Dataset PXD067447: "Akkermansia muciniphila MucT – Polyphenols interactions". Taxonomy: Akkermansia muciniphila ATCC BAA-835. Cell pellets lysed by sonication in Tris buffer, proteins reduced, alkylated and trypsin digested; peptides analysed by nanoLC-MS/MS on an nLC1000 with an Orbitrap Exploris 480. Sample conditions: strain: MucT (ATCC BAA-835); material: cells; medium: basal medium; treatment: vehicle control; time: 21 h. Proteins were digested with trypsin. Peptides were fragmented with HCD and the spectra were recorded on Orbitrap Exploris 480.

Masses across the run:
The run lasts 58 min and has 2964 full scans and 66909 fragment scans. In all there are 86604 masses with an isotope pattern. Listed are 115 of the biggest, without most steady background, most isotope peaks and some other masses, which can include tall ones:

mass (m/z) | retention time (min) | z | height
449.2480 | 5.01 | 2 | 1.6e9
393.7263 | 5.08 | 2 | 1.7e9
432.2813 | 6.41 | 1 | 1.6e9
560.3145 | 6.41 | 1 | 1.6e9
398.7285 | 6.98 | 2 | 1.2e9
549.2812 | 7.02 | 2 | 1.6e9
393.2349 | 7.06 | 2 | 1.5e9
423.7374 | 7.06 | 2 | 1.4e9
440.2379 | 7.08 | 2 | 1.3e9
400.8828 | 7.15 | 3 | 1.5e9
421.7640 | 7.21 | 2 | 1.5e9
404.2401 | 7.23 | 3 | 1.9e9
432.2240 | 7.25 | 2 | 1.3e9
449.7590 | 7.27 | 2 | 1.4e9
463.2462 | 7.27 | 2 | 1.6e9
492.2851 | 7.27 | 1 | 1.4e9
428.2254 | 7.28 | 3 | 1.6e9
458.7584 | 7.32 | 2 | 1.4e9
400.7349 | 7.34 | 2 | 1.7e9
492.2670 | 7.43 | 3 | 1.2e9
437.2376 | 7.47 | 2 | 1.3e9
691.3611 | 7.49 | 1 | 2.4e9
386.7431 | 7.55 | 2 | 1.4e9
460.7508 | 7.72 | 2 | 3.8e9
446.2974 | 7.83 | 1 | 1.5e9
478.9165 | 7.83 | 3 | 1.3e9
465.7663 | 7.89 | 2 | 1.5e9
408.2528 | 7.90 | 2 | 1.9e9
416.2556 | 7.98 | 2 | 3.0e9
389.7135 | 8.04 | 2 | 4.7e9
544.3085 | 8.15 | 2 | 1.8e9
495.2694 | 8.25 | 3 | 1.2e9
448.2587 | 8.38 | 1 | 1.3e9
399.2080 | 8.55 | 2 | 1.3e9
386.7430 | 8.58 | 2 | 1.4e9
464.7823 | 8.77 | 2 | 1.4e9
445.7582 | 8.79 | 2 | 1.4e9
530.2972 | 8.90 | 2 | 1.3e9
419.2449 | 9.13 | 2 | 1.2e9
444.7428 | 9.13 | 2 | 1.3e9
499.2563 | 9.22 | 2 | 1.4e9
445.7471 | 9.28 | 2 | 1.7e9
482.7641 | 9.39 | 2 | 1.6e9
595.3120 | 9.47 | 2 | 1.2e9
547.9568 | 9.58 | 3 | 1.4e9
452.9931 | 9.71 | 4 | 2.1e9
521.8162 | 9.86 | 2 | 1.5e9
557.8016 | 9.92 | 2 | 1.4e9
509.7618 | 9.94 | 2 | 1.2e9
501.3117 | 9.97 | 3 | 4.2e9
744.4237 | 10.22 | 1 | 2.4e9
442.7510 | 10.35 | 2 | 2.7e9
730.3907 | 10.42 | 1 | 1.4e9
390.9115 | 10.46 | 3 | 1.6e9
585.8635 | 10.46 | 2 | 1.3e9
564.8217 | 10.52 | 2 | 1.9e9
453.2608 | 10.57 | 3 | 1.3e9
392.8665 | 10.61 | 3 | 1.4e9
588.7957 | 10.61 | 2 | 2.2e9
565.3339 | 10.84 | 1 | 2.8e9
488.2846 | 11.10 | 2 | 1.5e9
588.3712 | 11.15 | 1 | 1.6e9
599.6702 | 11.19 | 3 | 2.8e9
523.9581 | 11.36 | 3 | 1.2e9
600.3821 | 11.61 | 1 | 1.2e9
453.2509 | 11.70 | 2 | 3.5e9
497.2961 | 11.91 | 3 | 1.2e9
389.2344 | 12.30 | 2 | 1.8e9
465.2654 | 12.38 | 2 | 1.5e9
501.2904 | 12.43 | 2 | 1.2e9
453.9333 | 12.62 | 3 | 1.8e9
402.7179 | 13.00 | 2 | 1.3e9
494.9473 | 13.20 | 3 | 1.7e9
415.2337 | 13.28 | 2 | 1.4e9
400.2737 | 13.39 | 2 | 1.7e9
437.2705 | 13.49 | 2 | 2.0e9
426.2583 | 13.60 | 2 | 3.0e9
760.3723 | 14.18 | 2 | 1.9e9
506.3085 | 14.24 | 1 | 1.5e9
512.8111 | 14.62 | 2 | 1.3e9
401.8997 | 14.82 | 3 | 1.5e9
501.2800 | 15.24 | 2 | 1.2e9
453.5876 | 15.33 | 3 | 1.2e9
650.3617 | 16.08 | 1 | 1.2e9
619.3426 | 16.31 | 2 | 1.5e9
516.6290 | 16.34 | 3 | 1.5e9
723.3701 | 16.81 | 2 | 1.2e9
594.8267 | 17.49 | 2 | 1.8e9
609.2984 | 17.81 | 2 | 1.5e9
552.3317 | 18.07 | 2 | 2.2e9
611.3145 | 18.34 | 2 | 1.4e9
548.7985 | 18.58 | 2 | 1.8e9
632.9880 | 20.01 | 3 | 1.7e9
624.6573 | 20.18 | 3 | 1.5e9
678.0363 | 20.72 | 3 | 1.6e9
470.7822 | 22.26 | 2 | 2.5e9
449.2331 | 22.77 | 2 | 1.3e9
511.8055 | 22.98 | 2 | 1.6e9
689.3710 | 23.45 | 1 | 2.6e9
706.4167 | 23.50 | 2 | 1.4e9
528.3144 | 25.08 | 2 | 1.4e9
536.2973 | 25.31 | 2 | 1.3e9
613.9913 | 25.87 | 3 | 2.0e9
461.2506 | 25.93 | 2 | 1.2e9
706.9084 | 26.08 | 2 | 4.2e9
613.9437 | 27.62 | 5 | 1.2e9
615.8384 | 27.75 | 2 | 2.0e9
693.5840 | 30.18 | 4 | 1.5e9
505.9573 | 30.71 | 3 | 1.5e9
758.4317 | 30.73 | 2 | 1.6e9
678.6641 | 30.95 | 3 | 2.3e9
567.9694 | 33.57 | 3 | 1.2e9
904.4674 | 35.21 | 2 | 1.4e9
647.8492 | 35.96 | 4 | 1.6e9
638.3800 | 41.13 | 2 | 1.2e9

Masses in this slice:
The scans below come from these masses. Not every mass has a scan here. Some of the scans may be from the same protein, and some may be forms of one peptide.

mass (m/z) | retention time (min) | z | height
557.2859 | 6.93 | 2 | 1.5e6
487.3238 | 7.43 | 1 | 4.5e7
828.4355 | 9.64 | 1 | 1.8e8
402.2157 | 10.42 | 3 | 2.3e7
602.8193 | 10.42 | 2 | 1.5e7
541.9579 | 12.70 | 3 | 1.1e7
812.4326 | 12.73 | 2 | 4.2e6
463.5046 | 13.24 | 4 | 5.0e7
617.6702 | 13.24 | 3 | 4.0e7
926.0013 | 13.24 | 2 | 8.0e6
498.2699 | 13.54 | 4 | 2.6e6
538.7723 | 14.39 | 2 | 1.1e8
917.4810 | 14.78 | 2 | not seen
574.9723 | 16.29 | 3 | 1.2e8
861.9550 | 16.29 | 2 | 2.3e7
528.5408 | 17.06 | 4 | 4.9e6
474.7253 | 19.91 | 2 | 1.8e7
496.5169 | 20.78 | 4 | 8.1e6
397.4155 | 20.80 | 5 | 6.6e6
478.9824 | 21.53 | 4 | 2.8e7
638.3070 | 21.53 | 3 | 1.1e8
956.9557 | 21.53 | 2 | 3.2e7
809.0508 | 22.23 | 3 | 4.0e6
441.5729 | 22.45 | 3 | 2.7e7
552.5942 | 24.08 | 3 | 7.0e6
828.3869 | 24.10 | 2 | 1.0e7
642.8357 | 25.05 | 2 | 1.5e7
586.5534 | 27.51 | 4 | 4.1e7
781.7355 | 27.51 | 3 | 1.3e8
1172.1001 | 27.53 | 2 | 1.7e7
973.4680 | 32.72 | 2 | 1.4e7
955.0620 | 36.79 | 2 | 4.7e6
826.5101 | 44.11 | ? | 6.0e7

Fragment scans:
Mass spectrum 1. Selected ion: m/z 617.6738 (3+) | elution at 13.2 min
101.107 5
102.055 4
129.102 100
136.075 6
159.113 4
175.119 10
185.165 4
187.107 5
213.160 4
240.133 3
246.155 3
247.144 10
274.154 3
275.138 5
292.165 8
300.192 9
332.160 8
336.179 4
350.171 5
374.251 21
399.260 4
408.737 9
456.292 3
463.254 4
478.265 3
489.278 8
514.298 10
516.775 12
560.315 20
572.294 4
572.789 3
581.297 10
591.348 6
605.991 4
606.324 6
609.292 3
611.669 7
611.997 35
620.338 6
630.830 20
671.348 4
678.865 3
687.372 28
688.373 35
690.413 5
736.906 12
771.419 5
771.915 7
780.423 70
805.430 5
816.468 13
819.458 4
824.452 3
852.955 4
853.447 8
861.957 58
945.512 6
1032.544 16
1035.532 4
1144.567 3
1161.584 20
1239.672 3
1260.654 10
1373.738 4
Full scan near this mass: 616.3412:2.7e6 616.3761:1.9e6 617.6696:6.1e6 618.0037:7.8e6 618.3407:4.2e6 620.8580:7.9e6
Putative IDs:
- KYSVLVESEKQADKAR: 99%
Source protein: glycine--tRNA ligase (Amuc_1774, B2UMN6)
Fragment ions: 175.119 [y1], 246.155 [y2], 374.251 [y3], 489.278 [y4], 560.315 [y5], 688.373 [y6], 816.468 [y7], 408.737 [y7^2], 945.512 [y8], 1032.544 [y9], 516.775 [y9^2], 1161.584 [y10], 581.297 [y10^2], 1260.654 [y11], 630.830 [y11^2], 1373.738 [y12], 687.372 [y12^2], 736.906 [y13^2], 780.423 [y14^2], 861.957 [y15^2], 292.165 [b2], 478.265 [b4], 591.348 [b5], 690.413 [b6], 819.458 [b7], 1035.532 [b9], 671.348 [y6-NH3], 336.179 [y6-NH3^2], 1144.567 [y10-NH3], 572.294 [y10-H2O^2], 678.865 [y12-NH3^2], 771.419 [y14-H2O^2], 771.915 [y14-NH3^2], 852.955 [y15-H2O^2], 853.447 [y15-NH3^2], 274.154 [b2-H2O], 275.138 [b2-NH3], 101.107 [a1], 611.669 [parent-H2O^3], 611.997 [parent-NH3^3], 159.113 [internal-SV-CO], 185.165 [internal-VL-CO], 187.107 [internal-SV], 213.160 [internal-VL], 300.192 [internal-SVL], 332.160 [internal-YSV-H2O], 350.171 [internal-YSV], 399.260 [internal-SVLV], 463.254 [internal-YSVL], 102.055 [immonium E], 136.075 [immonium Y]

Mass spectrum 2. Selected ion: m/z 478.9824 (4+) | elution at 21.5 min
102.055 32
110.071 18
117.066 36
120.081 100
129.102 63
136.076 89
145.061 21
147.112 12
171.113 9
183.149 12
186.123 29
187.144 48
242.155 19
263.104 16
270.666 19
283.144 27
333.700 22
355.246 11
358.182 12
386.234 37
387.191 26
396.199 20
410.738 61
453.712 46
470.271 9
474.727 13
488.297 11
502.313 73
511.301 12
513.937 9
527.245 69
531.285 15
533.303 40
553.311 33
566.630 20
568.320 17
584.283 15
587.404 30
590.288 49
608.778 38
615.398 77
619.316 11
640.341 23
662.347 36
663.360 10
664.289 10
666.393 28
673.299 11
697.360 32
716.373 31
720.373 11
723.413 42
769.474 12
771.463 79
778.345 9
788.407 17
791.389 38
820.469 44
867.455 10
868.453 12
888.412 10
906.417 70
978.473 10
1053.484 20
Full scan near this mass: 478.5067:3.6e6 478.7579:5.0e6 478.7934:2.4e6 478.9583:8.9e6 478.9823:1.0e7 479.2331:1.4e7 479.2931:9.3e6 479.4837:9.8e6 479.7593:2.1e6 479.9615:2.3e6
Putative IDs:
- GSGRPLEYFDEETREK: 99%
Source protein: glycine--tRNA ligase (Amuc_1774, B2UMN6)
Fragment ions: 147.112 [y1], 533.303 [y4], 662.347 [y5], 791.389 [y6], 396.199 [y6^2], 906.417 [y7], 453.712 [y7^2], 1053.484 [y8], 527.245 [y8^2], 608.778 [y9^2], 673.299 [y10^2], 590.288 [y14^3], 145.061 [b2], 358.182 [b4], 568.320 [b6], 697.360 [b7], 129.102 [y1-H2O], 387.191 [y6-H2O^2], 888.412 [y7-H2O], 664.289 [y10-H2O^2], 117.066 [a2], 474.727 [parent-NH3^4], 263.104 [internal-FD], 102.055 [immonium E], 120.081 [immonium F], 136.076 [immonium Y]
Probable second peptide in the scan: RVVFLPGPVSHVK, 3+, precursor 478.96. Ions: 355.246 [b3], 470.271 [y4], 502.313 [b4], 615.398 [b5], 666.393 [y6], 723.413 [y7], 769.474 [b7], 820.469 [y8]

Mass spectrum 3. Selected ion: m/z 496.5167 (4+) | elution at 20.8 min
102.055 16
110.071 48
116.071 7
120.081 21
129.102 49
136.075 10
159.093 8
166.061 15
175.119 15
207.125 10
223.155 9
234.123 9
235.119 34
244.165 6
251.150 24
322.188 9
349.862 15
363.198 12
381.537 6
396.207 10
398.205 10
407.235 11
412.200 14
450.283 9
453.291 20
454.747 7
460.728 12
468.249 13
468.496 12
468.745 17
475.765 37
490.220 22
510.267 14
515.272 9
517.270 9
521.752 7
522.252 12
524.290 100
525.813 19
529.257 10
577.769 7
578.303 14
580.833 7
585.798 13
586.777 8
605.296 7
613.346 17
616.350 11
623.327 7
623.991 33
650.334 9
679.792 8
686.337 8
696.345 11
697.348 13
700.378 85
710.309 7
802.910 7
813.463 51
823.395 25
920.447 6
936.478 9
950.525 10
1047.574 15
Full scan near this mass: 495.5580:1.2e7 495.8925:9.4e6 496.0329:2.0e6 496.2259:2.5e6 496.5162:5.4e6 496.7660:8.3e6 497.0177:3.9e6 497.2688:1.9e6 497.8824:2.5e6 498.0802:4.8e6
Putative IDs:
- LHKDEEALPHISYKFR: 99%
Source protein: Binding-protein-dependent transport systems inner membrane component (Amuc_1854, B2UN57)
Fragment ions: 175.119 [y1], 322.188 [y2], 450.283 [y3], 613.346 [y4], 700.378 [y5], 813.463 [y6], 407.235 [y6^2], 950.525 [y7], 475.765 [y7^2], 1047.574 [y8], 524.290 [y8^2], 349.862 [y8^3], 580.833 [y9^2], 616.350 [y10^2], 802.910 [y13^2], 578.303 [y14^3], 623.991 [y15^3], 468.249 [y15^4], 251.150 [b2], 823.395 [b7], 412.200 [b7^2], 936.478 [b8], 468.745 [b8^2], 517.270 [b9^2], 585.798 [b10^2], 223.155 [a2], 207.125 [internal-PH-CO], 235.119 [internal-PH], 102.055 [immonium E], 110.071 [immonium H], 120.081 [immonium F], 136.075 [immonium Y], 468.496 [y15^4 M+1]

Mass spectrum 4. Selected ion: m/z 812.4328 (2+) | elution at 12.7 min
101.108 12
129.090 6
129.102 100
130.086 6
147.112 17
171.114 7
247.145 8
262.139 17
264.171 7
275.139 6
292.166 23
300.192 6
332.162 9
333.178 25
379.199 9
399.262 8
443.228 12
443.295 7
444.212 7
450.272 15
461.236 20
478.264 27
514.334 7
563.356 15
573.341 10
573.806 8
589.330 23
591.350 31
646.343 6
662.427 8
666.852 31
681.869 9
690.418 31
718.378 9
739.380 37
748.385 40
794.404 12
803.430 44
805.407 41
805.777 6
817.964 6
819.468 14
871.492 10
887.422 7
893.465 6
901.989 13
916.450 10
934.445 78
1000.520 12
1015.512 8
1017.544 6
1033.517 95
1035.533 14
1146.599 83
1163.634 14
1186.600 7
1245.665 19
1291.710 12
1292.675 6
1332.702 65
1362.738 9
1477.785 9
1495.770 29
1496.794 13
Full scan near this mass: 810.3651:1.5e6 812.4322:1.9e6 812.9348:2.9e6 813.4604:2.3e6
Compared with scan 1, the neutral mass is about 227.15 Da lighter. The peaks in common include that scan's b2, b4, b5, b6, b7 and b9. Shifted by that mass: scan 1's y6 to 461.236 (y4 here), y7 to 589.330 (y5 here), y8 to 718.378 (y6 here), y9 to 805.407 (y7 here), y10 to 934.445 (y8 here).
Putative IDs:
- KYSVLVESEKQADK: 99%
Source protein: glycine--tRNA ligase (Amuc_1774, B2UMN6)
Fragment ions: 147.112 [y1], 262.139 [y2], 333.178 [y3], 461.236 [y4], 589.330 [y5], 718.378 [y6], 805.407 [y7], 934.445 [y8], 1033.517 [y9], 1146.599 [y10], 573.806 [y10^2], 1245.665 [y11], 1332.702 [y12], 666.852 [y12^2], 1495.770 [y13], 748.385 [y13^2], 292.166 [b2], 379.199 [b3], 478.264 [b4], 591.350 [b5], 690.418 [b6], 819.468 [b7], 1035.533 [b9], 1163.634 [b10], 1291.710 [b11], 646.343 [b11^2], 1362.738 [b12], 681.869 [b12^2], 739.380 [b13^2], 129.102 [y1-H2O], 130.086 [y1-NH3], 443.228 [y4-H2O], 444.212 [y4-NH3], 916.450 [y8-H2O], 1015.512 [y9-H2O], 275.139 [b2-NH3], 573.341 [b5-H2O], 101.108 [a1], 264.171 [a2], 450.272 [a4], 563.356 [a5], 662.427 [a6], 803.430 [parent-H2O^2], 300.192 [internal-SVL], 399.262 [internal-SVLV]

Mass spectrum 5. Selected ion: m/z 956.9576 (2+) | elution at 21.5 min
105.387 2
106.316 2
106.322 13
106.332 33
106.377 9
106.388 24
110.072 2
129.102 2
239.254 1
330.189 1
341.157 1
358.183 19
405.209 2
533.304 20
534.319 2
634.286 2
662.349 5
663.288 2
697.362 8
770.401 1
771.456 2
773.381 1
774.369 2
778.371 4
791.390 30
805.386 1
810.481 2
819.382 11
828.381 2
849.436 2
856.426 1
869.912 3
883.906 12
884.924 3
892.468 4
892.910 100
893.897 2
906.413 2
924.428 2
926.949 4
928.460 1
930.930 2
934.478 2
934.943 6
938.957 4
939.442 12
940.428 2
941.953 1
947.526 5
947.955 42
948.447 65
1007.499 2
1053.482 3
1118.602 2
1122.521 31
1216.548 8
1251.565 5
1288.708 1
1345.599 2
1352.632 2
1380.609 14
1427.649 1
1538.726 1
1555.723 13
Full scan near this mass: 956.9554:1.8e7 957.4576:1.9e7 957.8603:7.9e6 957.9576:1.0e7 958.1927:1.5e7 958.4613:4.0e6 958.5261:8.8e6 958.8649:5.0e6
Same neutral mass as scan 2, in a different charge state and at about the same time. Shared peaks include that scan's b4, b7, y4, y5, y6, y7 and y8.
Putative IDs:
- GSGRPLEYFDEETREK: 99%
Source protein: glycine--tRNA ligase (Amuc_1774, B2UMN6)
Fragment ions: 533.304 [y4], 662.349 [y5], 791.390 [y6], 906.413 [y7], 1053.482 [y8], 1216.548 [y9], 1345.599 [y10], 1555.723 [y12], 778.371 [y12^2], 856.426 [y13^2], 884.924 [y14^2], 928.460 [y15^2], 358.183 [b4], 697.362 [b7], 1007.499 [b9], 1122.521 [b10], 1251.565 [b11], 1380.609 [b12], 819.382 [b14^2], 883.906 [b15^2], 129.102 [y1-H2O], 773.381 [y6-H2O], 774.369 [y6-NH3], 1538.726 [y12-NH3], 341.157 [b4-NH3], 330.189 [a4], 947.955 [parent-H2O^2], 948.447 [parent-NH3^2]

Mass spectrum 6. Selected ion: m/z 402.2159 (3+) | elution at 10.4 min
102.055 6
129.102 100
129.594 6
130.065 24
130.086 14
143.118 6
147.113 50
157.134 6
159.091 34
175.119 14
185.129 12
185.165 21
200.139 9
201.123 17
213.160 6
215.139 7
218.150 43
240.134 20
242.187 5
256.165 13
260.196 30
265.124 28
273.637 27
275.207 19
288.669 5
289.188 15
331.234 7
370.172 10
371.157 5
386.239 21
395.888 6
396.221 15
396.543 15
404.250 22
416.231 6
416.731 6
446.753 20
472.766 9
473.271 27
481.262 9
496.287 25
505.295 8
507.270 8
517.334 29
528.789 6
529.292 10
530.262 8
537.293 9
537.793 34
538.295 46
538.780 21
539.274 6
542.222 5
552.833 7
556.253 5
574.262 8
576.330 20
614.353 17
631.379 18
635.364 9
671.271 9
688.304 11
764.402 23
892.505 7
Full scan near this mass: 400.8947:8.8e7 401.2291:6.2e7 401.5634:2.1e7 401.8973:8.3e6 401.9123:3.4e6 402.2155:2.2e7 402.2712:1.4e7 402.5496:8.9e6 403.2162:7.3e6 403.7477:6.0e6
Putative IDs:
- KDGSWNIEKK: 99%
Source protein: glycine--tRNA ligase (Amuc_1774, B2UMN6)
Fragment ions: 147.113 [y1], 275.207 [y2], 404.250 [y3], 517.334 [y4], 631.379 [y5], 481.262 [y8^2], 574.262 [b5], 688.304 [b6], 129.102 [y1-H2O], 130.086 [y1-NH3], 129.594 [y2-NH3^2], 386.239 [y3-H2O], 614.353 [y5-NH3], 530.262 [y9-NH3^2], 370.172 [b4-H2O], 371.157 [b4-NH3], 556.253 [b5-H2O], 396.543 [parent-NH3^3], 102.055 [immonium E], 159.091 [immonium W]
Probable second peptide in the scan: VIVKEKFNAR, 3+, precursor 401.91. Ions: 175.119 [y1], 213.160 [b2], 507.270 [y4], 635.364 [y5], 764.402 [y6], 892.505 [y7]

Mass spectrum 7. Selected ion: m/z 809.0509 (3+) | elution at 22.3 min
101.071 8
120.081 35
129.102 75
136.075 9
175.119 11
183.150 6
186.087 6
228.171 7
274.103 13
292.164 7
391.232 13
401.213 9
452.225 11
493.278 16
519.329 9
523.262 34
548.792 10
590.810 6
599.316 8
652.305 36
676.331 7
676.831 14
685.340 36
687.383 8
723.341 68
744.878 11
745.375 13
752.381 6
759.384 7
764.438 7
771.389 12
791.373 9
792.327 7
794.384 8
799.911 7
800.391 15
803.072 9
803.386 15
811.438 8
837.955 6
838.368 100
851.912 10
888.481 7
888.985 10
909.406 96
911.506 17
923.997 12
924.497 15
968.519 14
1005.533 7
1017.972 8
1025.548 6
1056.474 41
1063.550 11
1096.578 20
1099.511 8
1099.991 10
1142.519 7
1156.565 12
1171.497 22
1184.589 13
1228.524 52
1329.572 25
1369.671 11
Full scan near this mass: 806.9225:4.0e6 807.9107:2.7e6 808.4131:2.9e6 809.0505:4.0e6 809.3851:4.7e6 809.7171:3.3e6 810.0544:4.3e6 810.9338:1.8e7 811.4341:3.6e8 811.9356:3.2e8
Putative IDs:
- KVYKGSTFGQTGDFADAEANYR: 99%
Source protein: Binding-protein-dependent transport systems inner membrane component (Amuc_1854, B2UN57)
Fragment ions: 175.119 [y1], 452.225 [y3], 523.262 [y4], 652.305 [y5], 723.341 [y6], 838.368 [y7], 909.406 [y8], 1056.474 [y9], 1171.497 [y10], 1228.524 [y11], 1329.572 [y12], 228.171 [b2], 391.232 [b3], 519.329 [b4], 911.506 [b8], 968.519 [b9], 1096.578 [b10], 548.792 [b10^2], 599.316 [b11^2], 1369.671 [b13], 685.340 [b13^2], 851.912 [b16^2], 676.331 [b13-H2O^2], 676.831 [b13-NH3^2], 186.087 [internal-GQ], 274.103 [internal-TGD], 292.164 [internal-YK], 101.071 [immonium Q], 120.081 [immonium F], 136.075 [immonium Y]

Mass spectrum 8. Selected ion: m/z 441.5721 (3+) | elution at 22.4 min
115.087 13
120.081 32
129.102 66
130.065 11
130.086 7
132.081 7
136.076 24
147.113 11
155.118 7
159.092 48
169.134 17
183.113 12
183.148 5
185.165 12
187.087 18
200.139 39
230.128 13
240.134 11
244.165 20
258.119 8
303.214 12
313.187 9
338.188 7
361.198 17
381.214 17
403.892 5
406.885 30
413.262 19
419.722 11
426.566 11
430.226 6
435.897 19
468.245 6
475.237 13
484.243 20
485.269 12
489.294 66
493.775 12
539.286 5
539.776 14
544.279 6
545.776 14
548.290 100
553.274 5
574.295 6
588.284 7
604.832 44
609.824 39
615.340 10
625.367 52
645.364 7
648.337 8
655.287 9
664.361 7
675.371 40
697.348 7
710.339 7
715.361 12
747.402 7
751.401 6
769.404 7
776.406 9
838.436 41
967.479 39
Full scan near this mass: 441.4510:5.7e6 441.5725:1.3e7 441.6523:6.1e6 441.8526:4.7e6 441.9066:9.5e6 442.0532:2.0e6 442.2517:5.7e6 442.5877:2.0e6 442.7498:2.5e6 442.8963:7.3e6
Putative IDs:
- NLKEYWWRK: 99%
Source protein: glycine--tRNA ligase (Amuc_1774, B2UMN6)
Fragment ions: 147.113 [y1], 303.214 [y2], 489.294 [y3], 675.371 [y4], 338.188 [y4^2], 838.436 [y5], 419.722 [y5^2], 967.479 [y6], 484.243 [y6^2], 548.290 [y7^2], 604.832 [y8^2], 485.269 [b4], 648.337 [b5], 129.102 [y1-H2O], 130.086 [y1-NH3], 475.237 [y6-H2O^2], 539.286 [y7-H2O^2], 539.776 [y7-NH3^2], 468.245 [b4-NH3], 200.139 [a2], 435.897 [parent-NH3^3], 136.076 [immonium Y], 159.092 [immonium W]

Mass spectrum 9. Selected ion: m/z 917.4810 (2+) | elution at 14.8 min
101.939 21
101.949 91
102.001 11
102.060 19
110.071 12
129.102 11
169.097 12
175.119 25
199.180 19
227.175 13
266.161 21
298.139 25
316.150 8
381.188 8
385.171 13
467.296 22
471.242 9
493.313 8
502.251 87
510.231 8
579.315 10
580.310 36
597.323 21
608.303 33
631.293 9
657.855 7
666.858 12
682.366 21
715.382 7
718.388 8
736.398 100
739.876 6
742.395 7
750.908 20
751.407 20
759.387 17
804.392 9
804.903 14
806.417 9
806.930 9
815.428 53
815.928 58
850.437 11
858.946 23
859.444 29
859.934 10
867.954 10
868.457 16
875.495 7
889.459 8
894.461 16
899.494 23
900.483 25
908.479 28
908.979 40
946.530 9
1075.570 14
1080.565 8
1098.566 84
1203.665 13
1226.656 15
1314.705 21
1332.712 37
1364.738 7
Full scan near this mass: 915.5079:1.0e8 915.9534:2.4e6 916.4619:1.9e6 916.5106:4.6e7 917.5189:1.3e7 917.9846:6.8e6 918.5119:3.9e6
Putative IDs:
- LIEDHKPLEKEPAESV: 99%
Source protein: Uncharacterized protein (Amuc_0900, B2UQJ8)
Fragment ions: 502.251 [y5], 631.293 [y6], 759.387 [y7], 1098.566 [y10], 1226.656 [y11], 682.366 [y12^2], 739.876 [y13^2], 804.392 [y14^2], 227.175 [b2], 471.242 [b4], 608.303 [b5], 736.398 [b6], 946.530 [b8], 1075.570 [b9], 1203.665 [b10], 1332.712 [b11], 666.858 [b11^2], 715.382 [b12^2], 750.908 [b13^2], 815.428 [b14^2], 858.946 [b15^2], 316.150 [y3-H2O], 1080.565 [y10-H2O], 718.388 [b6-H2O], 1314.705 [b11-H2O], 657.855 [b11-H2O^2], 742.395 [b13-NH3^2], 806.417 [b14-H2O^2], 850.437 [b15-NH3^2], 199.180 [a2], 580.310 [a5], 908.479 [parent-H2O^2], 908.979 [parent-NH3^2], 169.097 [internal-PA], 266.161 [internal-HK], 298.139 [internal-EPA], 381.188 [internal-DHK], 385.171 [internal-PAES], 510.231 [internal-EDHK], 597.323 [internal-PLEKE], 110.071 [immonium H], 751.407 [b13^2 M+1], 815.928 [b14^2 M+1], 859.444 [b15^2 M+1]

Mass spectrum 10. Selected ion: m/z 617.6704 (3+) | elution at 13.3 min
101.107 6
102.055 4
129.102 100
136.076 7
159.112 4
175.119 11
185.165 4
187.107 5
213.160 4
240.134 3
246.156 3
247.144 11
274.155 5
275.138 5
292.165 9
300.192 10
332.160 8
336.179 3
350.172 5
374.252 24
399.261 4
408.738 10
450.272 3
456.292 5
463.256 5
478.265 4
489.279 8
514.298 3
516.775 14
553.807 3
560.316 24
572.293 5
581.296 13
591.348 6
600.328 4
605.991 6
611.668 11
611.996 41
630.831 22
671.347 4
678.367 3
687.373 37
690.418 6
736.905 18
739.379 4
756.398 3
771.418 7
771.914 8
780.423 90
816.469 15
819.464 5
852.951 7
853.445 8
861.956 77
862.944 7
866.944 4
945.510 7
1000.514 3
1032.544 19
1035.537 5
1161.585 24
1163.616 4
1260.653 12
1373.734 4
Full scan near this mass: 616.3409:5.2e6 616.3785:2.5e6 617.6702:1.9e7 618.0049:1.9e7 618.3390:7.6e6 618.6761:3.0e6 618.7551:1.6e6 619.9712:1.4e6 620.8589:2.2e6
Same precursor as scan 1 and at about the same time. Shared peaks include that scan's y10^2, y11, y11^2, y12, y12^2, y13^2, y14^2 and y15^2.
Putative IDs:
- KYSVLVESEKQADKAR: 99%
Source protein: glycine--tRNA ligase (Amuc_1774, B2UMN6)
Fragment ions: 175.119 [y1], 246.156 [y2], 374.252 [y3], 489.279 [y4], 560.316 [y5], 816.469 [y7], 408.738 [y7^2], 945.510 [y8], 1032.544 [y9], 516.775 [y9^2], 1161.585 [y10], 581.296 [y10^2], 1260.653 [y11], 630.831 [y11^2], 1373.734 [y12], 687.373 [y12^2], 736.905 [y13^2], 780.423 [y14^2], 861.956 [y15^2], 292.165 [b2], 478.265 [b4], 591.348 [b5], 690.418 [b6], 819.464 [b7], 1035.537 [b9], 739.379 [b13^2], 671.347 [y6-NH3], 336.179 [y6-NH3^2], 572.293 [y10-H2O^2], 678.367 [y12-H2O^2], 771.418 [y14-H2O^2], 771.914 [y14-NH3^2], 852.951 [y15-H2O^2], 853.445 [y15-NH3^2], 274.155 [b2-H2O], 275.138 [b2-NH3], 101.107 [a1], 450.272 [a4], 611.668 [parent-H2O^3], 611.996 [parent-NH3^3], 159.112 [internal-SV-CO], 185.165 [internal-VL-CO], 187.107 [internal-SV], 213.160 [internal-VL], 300.192 [internal-SVL], 332.160 [internal-YSV-H2O], 350.172 [internal-YSV], 399.261 [internal-SVLV], 463.256 [internal-YSVL], 102.055 [immonium E], 136.076 [immonium Y]

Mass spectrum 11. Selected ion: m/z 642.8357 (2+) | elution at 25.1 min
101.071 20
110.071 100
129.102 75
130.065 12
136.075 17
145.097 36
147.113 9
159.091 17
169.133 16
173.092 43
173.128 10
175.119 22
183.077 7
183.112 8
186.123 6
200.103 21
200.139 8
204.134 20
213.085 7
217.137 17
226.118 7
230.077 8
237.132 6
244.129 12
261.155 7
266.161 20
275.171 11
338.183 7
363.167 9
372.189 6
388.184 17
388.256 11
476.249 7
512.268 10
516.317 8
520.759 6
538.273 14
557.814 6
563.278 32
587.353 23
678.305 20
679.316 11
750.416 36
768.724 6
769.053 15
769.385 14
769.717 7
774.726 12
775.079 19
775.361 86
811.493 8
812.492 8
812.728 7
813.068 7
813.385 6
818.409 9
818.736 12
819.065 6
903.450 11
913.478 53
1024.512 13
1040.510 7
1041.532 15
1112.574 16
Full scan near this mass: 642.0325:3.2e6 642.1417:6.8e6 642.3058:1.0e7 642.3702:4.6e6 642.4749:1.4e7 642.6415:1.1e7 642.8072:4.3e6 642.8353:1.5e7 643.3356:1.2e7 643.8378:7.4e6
Putative IDs:
- TAAQYYAQLAGK: 99%
Source protein: glycine--tRNA ligase (Amuc_1774, B2UMN6)
Fragment ions: 147.113 [y1], 204.134 [y2], 275.171 [y3], 388.256 [y4], 516.317 [y5], 587.353 [y6], 750.416 [y7], 913.478 [y8], 1041.532 [y9], 1112.574 [y10], 173.092 [b2], 244.129 [b3], 372.189 [b4], 129.102 [y1-H2O], 186.123 [y2-H2O], 1024.512 [y9-NH3], 226.118 [b3-H2O], 145.097 [a2], 363.167 [internal-AQY], 476.249 [internal-YAQL], 101.071 [immonium Q], 136.075 [immonium Y]

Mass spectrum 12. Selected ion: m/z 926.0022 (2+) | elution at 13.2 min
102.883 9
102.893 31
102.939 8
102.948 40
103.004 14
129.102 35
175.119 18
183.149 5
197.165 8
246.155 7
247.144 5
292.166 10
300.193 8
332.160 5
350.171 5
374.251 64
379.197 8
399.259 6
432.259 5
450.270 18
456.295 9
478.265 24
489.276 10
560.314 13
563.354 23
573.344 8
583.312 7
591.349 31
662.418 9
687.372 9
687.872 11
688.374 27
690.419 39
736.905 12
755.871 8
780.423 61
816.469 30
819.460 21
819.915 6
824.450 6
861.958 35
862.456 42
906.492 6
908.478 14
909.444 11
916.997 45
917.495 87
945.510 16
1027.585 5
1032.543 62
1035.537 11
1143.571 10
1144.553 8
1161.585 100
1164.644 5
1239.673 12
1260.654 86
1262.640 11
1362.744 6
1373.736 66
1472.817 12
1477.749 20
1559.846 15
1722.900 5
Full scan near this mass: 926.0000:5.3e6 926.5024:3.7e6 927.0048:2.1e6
The same neutral mass as scan 10, in a different charge state and at about the same time. The peaks in common include scan 10's y9, y10, y11, y12, y12^2, y13^2, y14^2 and y15^2.
Putative IDs:
- KYSVLVESEKQADKAR: 99%
Source protein: glycine--tRNA ligase (Amuc_1774, B2UMN6)
Fragment ions: 175.119 [y1], 246.155 [y2], 374.251 [y3], 489.276 [y4], 560.314 [y5], 688.374 [y6], 816.469 [y7], 945.510 [y8], 1032.543 [y9], 1161.585 [y10], 1260.654 [y11], 1373.736 [y12], 687.372 [y12^2], 1472.817 [y13], 736.905 [y13^2], 1559.846 [y14], 780.423 [y14^2], 1722.900 [y15], 861.958 [y15^2], 292.166 [b2], 379.197 [b3], 478.265 [b4], 591.349 [b5], 690.419 [b6], 819.460 [b7], 906.492 [b8], 1035.537 [b9], 1477.749 [b13], 1143.571 [y10-H2O], 1144.553 [y10-NH3], 573.344 [b5-H2O], 450.270 [a4], 563.354 [a5], 916.997 [parent-H2O^2], 917.495 [parent-NH3^2], 300.193 [internal-SVL], 332.160 [internal-YSV-H2O], 350.171 [internal-YSV], 399.259 [internal-SVLV], 687.872 [y12^2 M+1], 862.456 [y15^2 M+1]

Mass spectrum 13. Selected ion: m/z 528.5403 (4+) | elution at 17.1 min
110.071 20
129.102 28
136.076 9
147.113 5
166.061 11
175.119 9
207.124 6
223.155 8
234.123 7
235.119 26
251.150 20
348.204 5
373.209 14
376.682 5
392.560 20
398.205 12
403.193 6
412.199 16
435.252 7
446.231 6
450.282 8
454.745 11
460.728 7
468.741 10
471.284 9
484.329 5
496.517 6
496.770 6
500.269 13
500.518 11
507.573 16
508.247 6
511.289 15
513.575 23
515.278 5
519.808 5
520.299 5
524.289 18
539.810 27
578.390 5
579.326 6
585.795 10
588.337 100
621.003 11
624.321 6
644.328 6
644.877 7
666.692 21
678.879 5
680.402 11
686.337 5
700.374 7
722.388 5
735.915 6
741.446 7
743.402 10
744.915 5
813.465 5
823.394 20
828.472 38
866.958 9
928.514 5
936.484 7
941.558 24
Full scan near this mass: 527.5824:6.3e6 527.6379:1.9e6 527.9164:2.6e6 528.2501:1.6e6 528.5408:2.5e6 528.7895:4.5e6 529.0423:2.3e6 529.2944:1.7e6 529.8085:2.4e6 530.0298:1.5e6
Relative to scan 3, the neutral mass is about 128.09 Da heavier. Recurring here: scan 3's b2, b7, b7^2, b8, b8^2 and b10^2. Shifted by that mass, divided by the ion's charge: scan 3's y2 to 450.282 (y3 here), y4 to 741.446 (y5 here), y5 to 828.472 (y6 here), y6 to 941.558 (y7 here), y6^2 to 471.284 (y7^2 here).
Putative IDs:
- LHKDEEALPHISYKFRK: 99%
Source protein: Binding-protein-dependent transport systems inner membrane component (Amuc_1854, B2UN57)
Fragment ions: 147.113 [y1], 450.282 [y3], 741.446 [y5], 828.472 [y6], 941.558 [y7], 471.284 [y7^2], 539.810 [y8^2], 588.337 [y9^2], 392.560 [y9^3], 644.877 [y10^2], 680.402 [y11^2], 744.915 [y12^2], 866.958 [y14^2], 621.003 [y15^3], 666.692 [y16^3], 500.269 [y16^4], 251.150 [b2], 376.682 [b6^2], 823.394 [b7], 412.199 [b7^2], 936.484 [b8], 468.741 [b8^2], 585.795 [b10^2], 129.102 [y1-H2O], 579.326 [y9-H2O^2], 735.915 [y12-H2O^2], 403.193 [b7-H2O^2], 223.155 [a2], 524.289 [parent-NH3^4], 207.124 [internal-PH-CO], 235.119 [internal-PH], 348.204 [internal-LPH], 110.071 [immonium H], 136.076 [immonium Y], 500.518 [y16^4 M+1]

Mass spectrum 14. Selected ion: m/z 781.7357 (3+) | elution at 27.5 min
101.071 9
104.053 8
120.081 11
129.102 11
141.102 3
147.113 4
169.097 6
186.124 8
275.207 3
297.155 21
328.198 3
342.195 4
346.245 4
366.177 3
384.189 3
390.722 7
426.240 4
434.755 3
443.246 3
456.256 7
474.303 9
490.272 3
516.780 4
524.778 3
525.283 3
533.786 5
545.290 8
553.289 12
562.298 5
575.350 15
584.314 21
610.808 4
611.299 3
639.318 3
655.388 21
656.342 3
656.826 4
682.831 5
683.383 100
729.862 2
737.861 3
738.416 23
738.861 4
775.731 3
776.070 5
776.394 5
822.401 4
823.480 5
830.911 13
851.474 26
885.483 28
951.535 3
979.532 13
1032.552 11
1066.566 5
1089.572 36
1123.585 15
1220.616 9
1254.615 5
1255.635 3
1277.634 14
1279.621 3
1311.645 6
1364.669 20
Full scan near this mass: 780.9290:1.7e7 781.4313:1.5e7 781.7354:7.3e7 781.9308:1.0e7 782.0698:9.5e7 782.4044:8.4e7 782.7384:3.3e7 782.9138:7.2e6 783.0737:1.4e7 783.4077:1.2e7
Putative IDs:
- LRADQVPAQSGMGFFYTGAAKK: 99%
Source protein: glycine--tRNA ligase (Amuc_1774, B2UMN6)
Fragment ions: 147.113 [y1], 275.207 [y2], 346.245 [y3], 474.303 [y5], 575.350 [y6], 738.416 [y7], 885.483 [y8], 443.246 [y8^2], 1032.552 [y9], 516.780 [y9^2], 1089.572 [y10], 545.290 [y10^2], 1220.616 [y11], 610.808 [y11^2], 1277.634 [y12], 639.318 [y12^2], 1364.669 [y13], 682.831 [y13^2], 830.911 [y16^2], 456.256 [b4], 584.314 [b5], 683.383 [b6], 342.195 [b6^2], 390.722 [b7^2], 851.474 [b8], 426.240 [b8^2], 979.532 [b9], 490.272 [b9^2], 1066.566 [b10], 533.786 [b10^2], 1123.585 [b11], 562.298 [b11^2], 1254.615 [b12], 1311.645 [b13], 729.862 [b14^2], 129.102 [y1-H2O], 737.861 [y14-H2O^2], 822.401 [y16-NH3^2], 524.778 [b10-H2O^2], 553.289 [b11-H2O^2], 655.388 [a6], 823.480 [a8], 951.535 [a9], 775.731 [parent-H2O^3], 141.102 [internal-PA-CO], 169.097 [internal-PA], 297.155 [internal-PAQ], 328.198 [internal-GAAK], 384.189 [internal-PAQS], 101.071 [immonium Q], 104.053 [immonium M], 120.081 [immonium F], 525.283 [b10-H2O^2 M+1], 776.070 [parent-H2O^3 M+1]

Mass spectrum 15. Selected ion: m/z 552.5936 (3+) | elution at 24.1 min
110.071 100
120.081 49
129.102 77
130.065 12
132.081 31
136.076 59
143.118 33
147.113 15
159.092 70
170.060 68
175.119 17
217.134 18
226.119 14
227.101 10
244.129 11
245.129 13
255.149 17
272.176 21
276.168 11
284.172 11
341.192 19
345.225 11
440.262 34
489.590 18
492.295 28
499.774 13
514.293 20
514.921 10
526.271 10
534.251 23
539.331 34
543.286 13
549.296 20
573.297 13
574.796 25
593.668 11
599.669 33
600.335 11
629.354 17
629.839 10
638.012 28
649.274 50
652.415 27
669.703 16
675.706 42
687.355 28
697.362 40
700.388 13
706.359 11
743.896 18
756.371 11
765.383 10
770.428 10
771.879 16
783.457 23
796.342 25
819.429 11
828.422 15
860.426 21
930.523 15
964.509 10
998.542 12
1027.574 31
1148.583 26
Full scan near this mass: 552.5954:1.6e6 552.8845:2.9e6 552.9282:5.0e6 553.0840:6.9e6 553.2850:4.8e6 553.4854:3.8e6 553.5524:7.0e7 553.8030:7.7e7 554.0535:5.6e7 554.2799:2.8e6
Compared with scan 2, this peptide measures about 257.14 Da lighter. Shared peaks include scan 2's b7. Shifted by that mass: that scan's y4 to 276.168 (y2 here), y6 to 534.251 (y4 here), y7 to 649.274 (y5 here), y8 to 796.342 (y6 here).
Putative IDs:
- GSGRPLEYFDEETR: 99%
Source protein: glycine--tRNA ligase (Amuc_1774, B2UMN6)
Fragment ions: 175.119 [y1], 276.168 [y2], 534.251 [y4], 649.274 [y5], 796.342 [y6], 756.371 [y12^2], 697.362 [b7], 860.426 [b8], 120.081 [immonium F], 136.076 [immonium Y]
Probable second peptide in the scan: WLDQRDKNKPFMLVVGHK, 4+, precursor 553.55. Ions: 147.113 [y1], 284.172 [y2], 341.192 [y3], 440.262 [y4], 539.331 [y5], 652.415 [y6], 783.457 [y7], 930.523 [y8], 1027.574 [y9]

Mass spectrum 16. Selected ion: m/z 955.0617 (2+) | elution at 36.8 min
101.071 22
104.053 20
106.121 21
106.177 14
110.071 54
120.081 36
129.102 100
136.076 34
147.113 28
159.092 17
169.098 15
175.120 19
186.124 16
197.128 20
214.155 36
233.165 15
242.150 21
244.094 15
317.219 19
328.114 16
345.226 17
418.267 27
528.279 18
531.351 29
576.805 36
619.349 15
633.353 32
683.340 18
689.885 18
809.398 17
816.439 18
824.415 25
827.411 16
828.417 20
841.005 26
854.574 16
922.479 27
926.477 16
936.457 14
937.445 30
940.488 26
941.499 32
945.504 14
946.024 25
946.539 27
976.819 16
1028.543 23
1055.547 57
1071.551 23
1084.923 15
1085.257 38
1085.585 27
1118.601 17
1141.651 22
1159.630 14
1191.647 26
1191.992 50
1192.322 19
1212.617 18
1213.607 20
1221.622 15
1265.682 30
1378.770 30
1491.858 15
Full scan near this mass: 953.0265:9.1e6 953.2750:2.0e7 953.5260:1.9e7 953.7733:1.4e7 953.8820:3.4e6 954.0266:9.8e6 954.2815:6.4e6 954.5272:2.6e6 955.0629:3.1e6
Putative IDs:
- IDRENSIINPIILTGIK: 99%
Source protein: Uncharacterized protein (Amuc_0900, B2UQJ8)
Fragment ions: 147.113 [y1], 317.219 [y3], 418.267 [y4], 531.351 [y5], 854.574 [y8], 841.005 [y15^2], 828.417 [b7], 941.499 [b8], 1055.547 [b9], 528.279 [b9^2], 576.805 [b10^2], 1265.682 [b11], 633.353 [b11^2], 1378.770 [b12], 689.885 [b12^2], 1491.858 [b13], 129.102 [y1-H2O], 946.539 [parent-NH3^2]

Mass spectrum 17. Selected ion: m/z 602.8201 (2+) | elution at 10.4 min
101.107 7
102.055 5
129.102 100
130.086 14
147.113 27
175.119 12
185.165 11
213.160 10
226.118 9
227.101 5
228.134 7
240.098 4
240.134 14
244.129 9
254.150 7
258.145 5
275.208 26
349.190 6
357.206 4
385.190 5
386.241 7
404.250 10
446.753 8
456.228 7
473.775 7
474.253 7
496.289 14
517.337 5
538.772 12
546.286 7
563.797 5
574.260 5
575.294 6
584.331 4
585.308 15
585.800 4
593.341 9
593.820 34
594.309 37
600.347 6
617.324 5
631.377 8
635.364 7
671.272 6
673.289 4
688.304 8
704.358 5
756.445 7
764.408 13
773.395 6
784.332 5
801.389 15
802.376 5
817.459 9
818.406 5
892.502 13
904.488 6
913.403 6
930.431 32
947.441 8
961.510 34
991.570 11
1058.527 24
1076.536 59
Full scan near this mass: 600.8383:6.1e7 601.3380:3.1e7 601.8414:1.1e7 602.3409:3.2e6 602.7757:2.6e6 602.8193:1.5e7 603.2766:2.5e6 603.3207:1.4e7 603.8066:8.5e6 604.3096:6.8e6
Same neutral mass as scan 6, at another charge and at about the same time. Shared peaks include that scan's b5, b6, y1, y2, y3, y4 and y5.
Putative IDs:
- KDGSWNIEKK: 99%
Source protein: glycine--tRNA ligase (Amuc_1774, B2UMN6)
Fragment ions: 147.113 [y1], 275.208 [y2], 404.250 [y3], 517.337 [y4], 631.377 [y5], 817.459 [y6], 904.488 [y7], 961.510 [y8], 1076.536 [y9], 538.772 [y9^2], 244.129 [b2], 574.260 [b5], 688.304 [b6], 801.389 [b7], 930.431 [b8], 1058.527 [b9], 129.102 [y1-H2O], 130.086 [y1-NH3], 386.241 [y3-H2O], 226.118 [b2-H2O], 227.101 [b2-NH3], 671.272 [b6-NH3], 913.403 [b8-NH3], 101.107 [a1], 773.395 [a7], 594.309 [parent-NH3^2], 228.134 [internal-NI], 240.134 [internal-EK-H2O], 258.145 [internal-EK], 102.055 [immonium E]
Probable second peptide in the scan: EQENSALEER, 2+, precursor 602.78. Ions: 175.119 [y1], 546.286 [y4], 617.324 [y5], 704.358 [y6], 947.441 [y8]

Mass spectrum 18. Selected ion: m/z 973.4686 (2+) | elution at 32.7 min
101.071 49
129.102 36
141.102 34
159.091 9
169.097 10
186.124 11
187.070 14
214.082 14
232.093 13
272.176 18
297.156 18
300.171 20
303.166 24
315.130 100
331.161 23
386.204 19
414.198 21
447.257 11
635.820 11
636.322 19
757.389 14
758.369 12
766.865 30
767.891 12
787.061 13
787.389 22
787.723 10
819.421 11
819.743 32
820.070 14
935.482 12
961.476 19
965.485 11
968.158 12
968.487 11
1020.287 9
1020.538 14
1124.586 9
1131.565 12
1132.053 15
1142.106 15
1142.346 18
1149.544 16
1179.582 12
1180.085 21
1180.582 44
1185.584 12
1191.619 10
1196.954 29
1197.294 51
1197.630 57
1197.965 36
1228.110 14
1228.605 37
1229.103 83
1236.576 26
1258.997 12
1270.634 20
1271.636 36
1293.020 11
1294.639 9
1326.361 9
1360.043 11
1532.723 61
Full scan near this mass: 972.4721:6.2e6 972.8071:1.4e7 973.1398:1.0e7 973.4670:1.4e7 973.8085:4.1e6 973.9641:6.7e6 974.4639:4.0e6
Putative IDs:
- ADQVPAQSGMGFFYTGAAK: 90%
Source protein: glycine--tRNA ligase (Amuc_1774, B2UMN6)
Fragment ions: 447.257 [y5], 757.389 [y7], 961.476 [y9], 1149.544 [y11], 1236.576 [y12], 1532.723 [y15], 766.865 [y15^2], 187.070 [b2], 315.130 [b3], 414.198 [b4], 129.102 [y1-H2O], 386.204 [a4], 297.156 [internal-PAQ], 101.071 [immonium Q]

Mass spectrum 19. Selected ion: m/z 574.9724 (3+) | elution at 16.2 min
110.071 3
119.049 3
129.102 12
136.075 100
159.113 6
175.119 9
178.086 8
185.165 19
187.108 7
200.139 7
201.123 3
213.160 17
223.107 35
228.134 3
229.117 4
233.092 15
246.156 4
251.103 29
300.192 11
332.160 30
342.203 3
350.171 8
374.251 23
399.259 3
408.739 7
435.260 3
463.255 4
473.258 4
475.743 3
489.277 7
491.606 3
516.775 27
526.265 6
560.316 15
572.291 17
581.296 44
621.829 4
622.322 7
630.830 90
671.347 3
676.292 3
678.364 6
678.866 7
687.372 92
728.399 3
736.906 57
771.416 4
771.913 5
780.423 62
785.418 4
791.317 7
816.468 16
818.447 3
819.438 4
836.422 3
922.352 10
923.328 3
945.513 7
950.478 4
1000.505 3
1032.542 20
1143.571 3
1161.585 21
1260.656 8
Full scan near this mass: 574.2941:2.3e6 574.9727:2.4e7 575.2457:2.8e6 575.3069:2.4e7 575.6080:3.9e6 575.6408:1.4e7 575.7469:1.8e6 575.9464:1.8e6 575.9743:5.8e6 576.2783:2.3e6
Against scan 10, the neutral mass is about 128.09 Da lighter. Recurring here: scan 10's y9^2, y10, y10^2, y11, y11^2, y12^2, y13^2 and y14^2. Shifted by that mass: scan 10's b4 to 350.171 (b3 here), b5 to 463.255 (b4 here).
Putative IDs:
- YSVLVESEKQADKAR: 99%
Source protein: glycine--tRNA ligase (Amuc_1774, B2UMN6)
Fragment ions: 175.119 [y1], 246.156 [y2], 374.251 [y3], 489.277 [y4], 560.316 [y5], 816.468 [y7], 408.739 [y7^2], 945.513 [y8], 473.258 [y8^2], 1032.542 [y9], 516.775 [y9^2], 1161.585 [y10], 581.296 [y10^2], 1260.656 [y11], 630.830 [y11^2], 687.372 [y12^2], 736.906 [y13^2], 491.606 [y13^3], 780.423 [y14^2], 251.103 [b2], 350.171 [b3], 463.255 [b4], 671.347 [y6-NH3], 1143.571 [y10-H2O], 572.291 [y10-H2O^2], 621.829 [y11-H2O^2], 622.322 [y11-NH3^2], 678.364 [y12-H2O^2], 678.866 [y12-NH3^2], 728.399 [y13-NH3^2], 771.416 [y14-H2O^2], 771.913 [y14-NH3^2], 233.092 [b2-H2O], 332.160 [b3-H2O], 223.107 [a2], 435.260 [a4], 159.113 [internal-SV-CO], 185.165 [internal-VL-CO], 187.108 [internal-SV], 200.139 [internal-KA], 201.123 [internal-VE-CO], 213.160 [internal-VL], 229.117 [internal-VE], 300.192 [internal-SVL], 342.203 [internal-LVE], 399.259 [internal-SVLV], 136.075 [immonium Y]

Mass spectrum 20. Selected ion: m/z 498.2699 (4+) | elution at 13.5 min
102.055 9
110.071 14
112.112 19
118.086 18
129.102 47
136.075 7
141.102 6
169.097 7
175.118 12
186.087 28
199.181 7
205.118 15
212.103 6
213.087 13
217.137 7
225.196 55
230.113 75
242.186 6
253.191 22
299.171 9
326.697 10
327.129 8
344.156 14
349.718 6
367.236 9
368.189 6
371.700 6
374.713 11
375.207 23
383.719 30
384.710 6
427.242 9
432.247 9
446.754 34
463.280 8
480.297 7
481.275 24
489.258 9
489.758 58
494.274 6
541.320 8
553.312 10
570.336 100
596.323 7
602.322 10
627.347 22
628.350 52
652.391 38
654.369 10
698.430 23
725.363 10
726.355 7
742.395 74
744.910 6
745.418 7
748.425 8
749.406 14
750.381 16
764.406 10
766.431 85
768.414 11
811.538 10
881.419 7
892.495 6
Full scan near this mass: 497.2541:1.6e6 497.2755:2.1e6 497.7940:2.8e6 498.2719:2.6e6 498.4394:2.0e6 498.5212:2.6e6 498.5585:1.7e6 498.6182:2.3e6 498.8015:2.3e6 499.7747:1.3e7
Compared with scan 9, the neutral mass is about 156.10 Da heavier. Shifted by that mass, divided by the ion's charge: scan 9's b4 to 627.347 (b5 here), b5 to 764.406 (b6 here), b6 to 892.495 (b7 here), b11^2 to 744.910 (b12^2 here).
Putative IDs:
- RLIEDHKPLEKEPAESV: 90%
Source protein: Uncharacterized protein (Amuc_0900, B2UQJ8)
Fragment ions: 118.086 [y1], 205.118 [y2], 627.347 [b5], 764.406 [b6], 892.495 [b7], 446.754 [b7^2], 744.910 [b12^2], 102.055 [immonium E], 110.071 [immonium H]

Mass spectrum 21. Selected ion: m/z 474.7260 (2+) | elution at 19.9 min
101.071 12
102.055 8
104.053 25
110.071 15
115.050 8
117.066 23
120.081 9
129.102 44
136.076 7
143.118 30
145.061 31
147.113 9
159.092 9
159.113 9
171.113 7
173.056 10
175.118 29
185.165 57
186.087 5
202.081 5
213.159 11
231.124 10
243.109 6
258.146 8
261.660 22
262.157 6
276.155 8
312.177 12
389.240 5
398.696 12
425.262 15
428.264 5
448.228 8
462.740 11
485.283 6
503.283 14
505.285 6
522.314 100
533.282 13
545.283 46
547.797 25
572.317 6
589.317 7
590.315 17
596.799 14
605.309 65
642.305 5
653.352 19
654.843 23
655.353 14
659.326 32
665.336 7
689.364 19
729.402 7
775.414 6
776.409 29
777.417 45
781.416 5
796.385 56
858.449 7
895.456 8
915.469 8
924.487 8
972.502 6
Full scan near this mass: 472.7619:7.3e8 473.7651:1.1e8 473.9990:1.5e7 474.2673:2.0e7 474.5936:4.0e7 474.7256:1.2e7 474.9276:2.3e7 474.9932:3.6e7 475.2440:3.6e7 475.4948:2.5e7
Putative IDs:
- DGSWNIEK: 90%
Source protein: glycine--tRNA ligase (Amuc_1774, B2UMN6)
Fragment ions: 147.113 [y1], 276.155 [y2], 389.240 [y3], 503.283 [y4], 689.364 [y5], 173.056 [b2], 129.102 [y1-H2O], 258.146 [y2-H2O], 145.061 [a2], 102.055 [immonium E], 159.092 [immonium W]
Probable second peptide in the scan: SGGTIRPGFEGGQMPLHR, 4+, precursor 474.99. Ions: 175.118 [y1], 202.081 [b3], 312.177 [y2], 425.262 [y3], 522.314 [y4], 572.317 [b6], 653.352 [y5], 781.416 [y6], 895.456 [y8]

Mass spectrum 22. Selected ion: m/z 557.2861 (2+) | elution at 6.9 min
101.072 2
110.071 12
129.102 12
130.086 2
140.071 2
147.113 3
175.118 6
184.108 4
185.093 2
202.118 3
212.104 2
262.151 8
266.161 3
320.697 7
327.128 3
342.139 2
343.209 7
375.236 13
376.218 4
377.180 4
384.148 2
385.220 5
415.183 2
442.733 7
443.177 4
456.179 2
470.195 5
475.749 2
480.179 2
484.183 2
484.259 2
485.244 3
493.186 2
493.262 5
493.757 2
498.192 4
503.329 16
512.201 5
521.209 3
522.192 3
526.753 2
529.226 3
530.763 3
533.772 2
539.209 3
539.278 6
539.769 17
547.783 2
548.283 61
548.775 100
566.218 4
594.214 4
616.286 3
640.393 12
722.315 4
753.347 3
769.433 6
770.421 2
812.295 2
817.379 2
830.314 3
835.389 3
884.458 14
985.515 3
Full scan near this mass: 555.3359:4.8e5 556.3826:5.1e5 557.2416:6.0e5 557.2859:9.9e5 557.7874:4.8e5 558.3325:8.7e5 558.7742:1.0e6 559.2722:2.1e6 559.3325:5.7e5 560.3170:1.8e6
Putative IDs:
- QTDEHKISR: 99%
Source protein: Binding-protein-dependent transport systems inner membrane component (Amuc_1854, B2UN57)
Fragment ions: 175.118 [y1], 262.151 [y2], 375.236 [y3], 503.329 [y4], 640.393 [y5], 320.697 [y5^2], 769.433 [y6], 385.220 [y6^2], 884.458 [y7], 442.733 [y7^2], 985.515 [y8], 493.262 [y8^2], 376.218 [y6-H2O^2], 484.259 [y8-H2O^2], 212.104 [b2-H2O], 327.128 [b3-H2O], 456.179 [b4-H2O], 594.214 [b5-NH3], 722.315 [b6-NH3], 835.389 [b7-NH3], 101.072 [a1], 202.118 [a2], 548.283 [parent-H2O^2], 548.775 [parent-NH3^2], 266.161 [internal-HK], 110.071 [immonium H]

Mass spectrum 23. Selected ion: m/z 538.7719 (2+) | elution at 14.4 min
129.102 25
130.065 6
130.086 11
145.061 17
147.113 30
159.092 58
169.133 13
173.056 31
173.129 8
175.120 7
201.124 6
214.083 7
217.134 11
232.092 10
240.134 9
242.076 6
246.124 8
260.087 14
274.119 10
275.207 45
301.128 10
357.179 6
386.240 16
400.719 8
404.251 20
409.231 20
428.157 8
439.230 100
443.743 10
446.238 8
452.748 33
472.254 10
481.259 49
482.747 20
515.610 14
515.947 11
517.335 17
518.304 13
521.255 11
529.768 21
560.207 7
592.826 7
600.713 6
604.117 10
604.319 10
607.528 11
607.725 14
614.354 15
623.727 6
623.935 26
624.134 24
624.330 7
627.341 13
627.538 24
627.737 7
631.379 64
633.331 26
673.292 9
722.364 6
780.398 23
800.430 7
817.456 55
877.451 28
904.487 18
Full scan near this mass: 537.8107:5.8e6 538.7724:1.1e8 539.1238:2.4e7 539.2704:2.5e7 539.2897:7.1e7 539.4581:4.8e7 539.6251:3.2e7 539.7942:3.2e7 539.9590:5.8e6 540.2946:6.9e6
Compared with scan 21, this peptide measures about 128.09 Da heavier. Shared peaks include scan 21's b2 and y1. Shifted by that mass: that scan's y2 to 404.251 (y3 here), y3 to 517.335 (y4 here), y4 to 631.379 (y5 here), y5 to 817.456 (y6 here).
Putative IDs:
- DGSWNIEKK: 99%
Source protein: glycine--tRNA ligase (Amuc_1774, B2UMN6)
Fragment ions: 147.113 [y1], 275.207 [y2], 404.251 [y3], 517.335 [y4], 631.379 [y5], 817.456 [y6], 409.231 [y6^2], 904.487 [y7], 452.748 [y7^2], 481.259 [y8^2], 173.056 [b2], 260.087 [b3], 560.207 [b5], 673.292 [b6], 129.102 [y1-H2O], 130.086 [y1-NH3], 386.240 [y3-H2O], 614.354 [y5-NH3], 800.430 [y6-NH3], 400.719 [y6-NH3^2], 443.743 [y7-H2O^2], 472.254 [y8-H2O^2], 242.076 [b3-H2O], 428.157 [b4-H2O], 145.061 [a2], 232.092 [a3], 529.768 [parent-H2O^2], 246.124 [internal-SW-CO], 274.119 [internal-SW], 301.128 [internal-WN], 357.179 [internal-NIE], 159.092 [immonium W]
Probable second peptide in the scan: ISPFDSAGKR, 2+, precursor 539.29. Ions: 175.120 [y1], 201.124 [b2], 518.304 [y5], 633.331 [y6], 780.398 [y7], 877.451 [y8]

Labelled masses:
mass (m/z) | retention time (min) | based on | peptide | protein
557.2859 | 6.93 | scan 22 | QTDEHKISR | Binding-protein-dependent transport systems inner membrane component (B2UN57)
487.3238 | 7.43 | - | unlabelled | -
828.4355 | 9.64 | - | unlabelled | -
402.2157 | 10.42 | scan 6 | KDGSWNIEKK | glycine--tRNA ligase (B2UMN6)
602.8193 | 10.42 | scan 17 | KDGSWNIEKK | glycine--tRNA ligase (B2UMN6)
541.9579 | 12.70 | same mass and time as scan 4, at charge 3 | KYSVLVESEKQADK | glycine--tRNA ligase (B2UMN6)
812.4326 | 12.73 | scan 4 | KYSVLVESEKQADK | glycine--tRNA ligase (B2UMN6)
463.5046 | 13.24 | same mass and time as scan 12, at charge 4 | KYSVLVESEKQADKAR | glycine--tRNA ligase (B2UMN6)
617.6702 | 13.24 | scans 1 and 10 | KYSVLVESEKQADKAR | glycine--tRNA ligase (B2UMN6)
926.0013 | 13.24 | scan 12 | KYSVLVESEKQADKAR | glycine--tRNA ligase (B2UMN6)
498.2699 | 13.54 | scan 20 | RLIEDHKPLEKEPAESV | Uncharacterized protein (B2UQJ8)
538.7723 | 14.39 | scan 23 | DGSWNIEKK | glycine--tRNA ligase (B2UMN6)
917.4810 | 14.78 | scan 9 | LIEDHKPLEKEPAESV | Uncharacterized protein (B2UQJ8)
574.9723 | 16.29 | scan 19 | YSVLVESEKQADKAR | glycine--tRNA ligase (B2UMN6)
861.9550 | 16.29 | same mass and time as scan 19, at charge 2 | YSVLVESEKQADKAR | glycine--tRNA ligase (B2UMN6)
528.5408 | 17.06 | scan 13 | LHKDEEALPHISYKFRK | Binding-protein-dependent transport systems inner membrane component (B2UN57)
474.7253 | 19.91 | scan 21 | DGSWNIEK | glycine--tRNA ligase (B2UMN6)
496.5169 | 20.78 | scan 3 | LHKDEEALPHISYKFR | Binding-protein-dependent transport systems inner membrane component (B2UN57)
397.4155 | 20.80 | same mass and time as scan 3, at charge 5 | LHKDEEALPHISYKFR | Binding-protein-dependent transport systems inner membrane component (B2UN57)
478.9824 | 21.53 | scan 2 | GSGRPLEYFDEETREK | glycine--tRNA ligase (B2UMN6)
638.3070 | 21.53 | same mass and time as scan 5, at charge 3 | GSGRPLEYFDEETREK | glycine--tRNA ligase (B2UMN6)
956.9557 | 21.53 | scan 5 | GSGRPLEYFDEETREK | glycine--tRNA ligase (B2UMN6)
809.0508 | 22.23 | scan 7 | KVYKGSTFGQTGDFADAEANYR | Binding-protein-dependent transport systems inner membrane component (B2UN57)
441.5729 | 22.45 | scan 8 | NLKEYWWRK | glycine--tRNA ligase (B2UMN6)
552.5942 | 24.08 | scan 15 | GSGRPLEYFDEETR | glycine--tRNA ligase (B2UMN6)
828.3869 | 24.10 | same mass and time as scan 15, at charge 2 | GSGRPLEYFDEETR | glycine--tRNA ligase (B2UMN6)
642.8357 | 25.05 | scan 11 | TAAQYYAQLAGK | glycine--tRNA ligase (B2UMN6)
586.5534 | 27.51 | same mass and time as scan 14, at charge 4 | LRADQVPAQSGMGFFYTGAAKK | glycine--tRNA ligase (B2UMN6)
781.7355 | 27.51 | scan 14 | LRADQVPAQSGMGFFYTGAAKK | glycine--tRNA ligase (B2UMN6)
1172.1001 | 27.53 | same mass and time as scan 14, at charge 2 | LRADQVPAQSGMGFFYTGAAKK | glycine--tRNA ligase (B2UMN6)
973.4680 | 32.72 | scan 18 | ADQVPAQSGMGFFYTGAAK | glycine--tRNA ligase (B2UMN6)
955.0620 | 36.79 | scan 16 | IDRENSIINPIILTGIK | Uncharacterized protein (B2UQJ8)
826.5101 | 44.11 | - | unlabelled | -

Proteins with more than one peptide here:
- Scans 1, 2, 4, 5, 6, 8, 10, 11, 12, 14, 15, 17, 18, 19, 21 and 23: 12 peptides of glycine--tRNA ligase (Amuc_1774, B2UMN6). These scans cover residues 51-59, 104-149, 151-162 and 359-374 of its 525 residues.
- Scans 3, 7, 13 and 22: 4 peptides of Binding-protein-dependent transport systems inner membrane component (Amuc_1854, B2UN57). These scans cover residues 148-169, 228-244 and 288-296 of its 535 residues.
- Scans 9, 16 and 20: 3 peptides of Uncharacterized protein (Amuc_0900, B2UQJ8). These scans cover residues 36-52 and 127-143 of its 143 residues.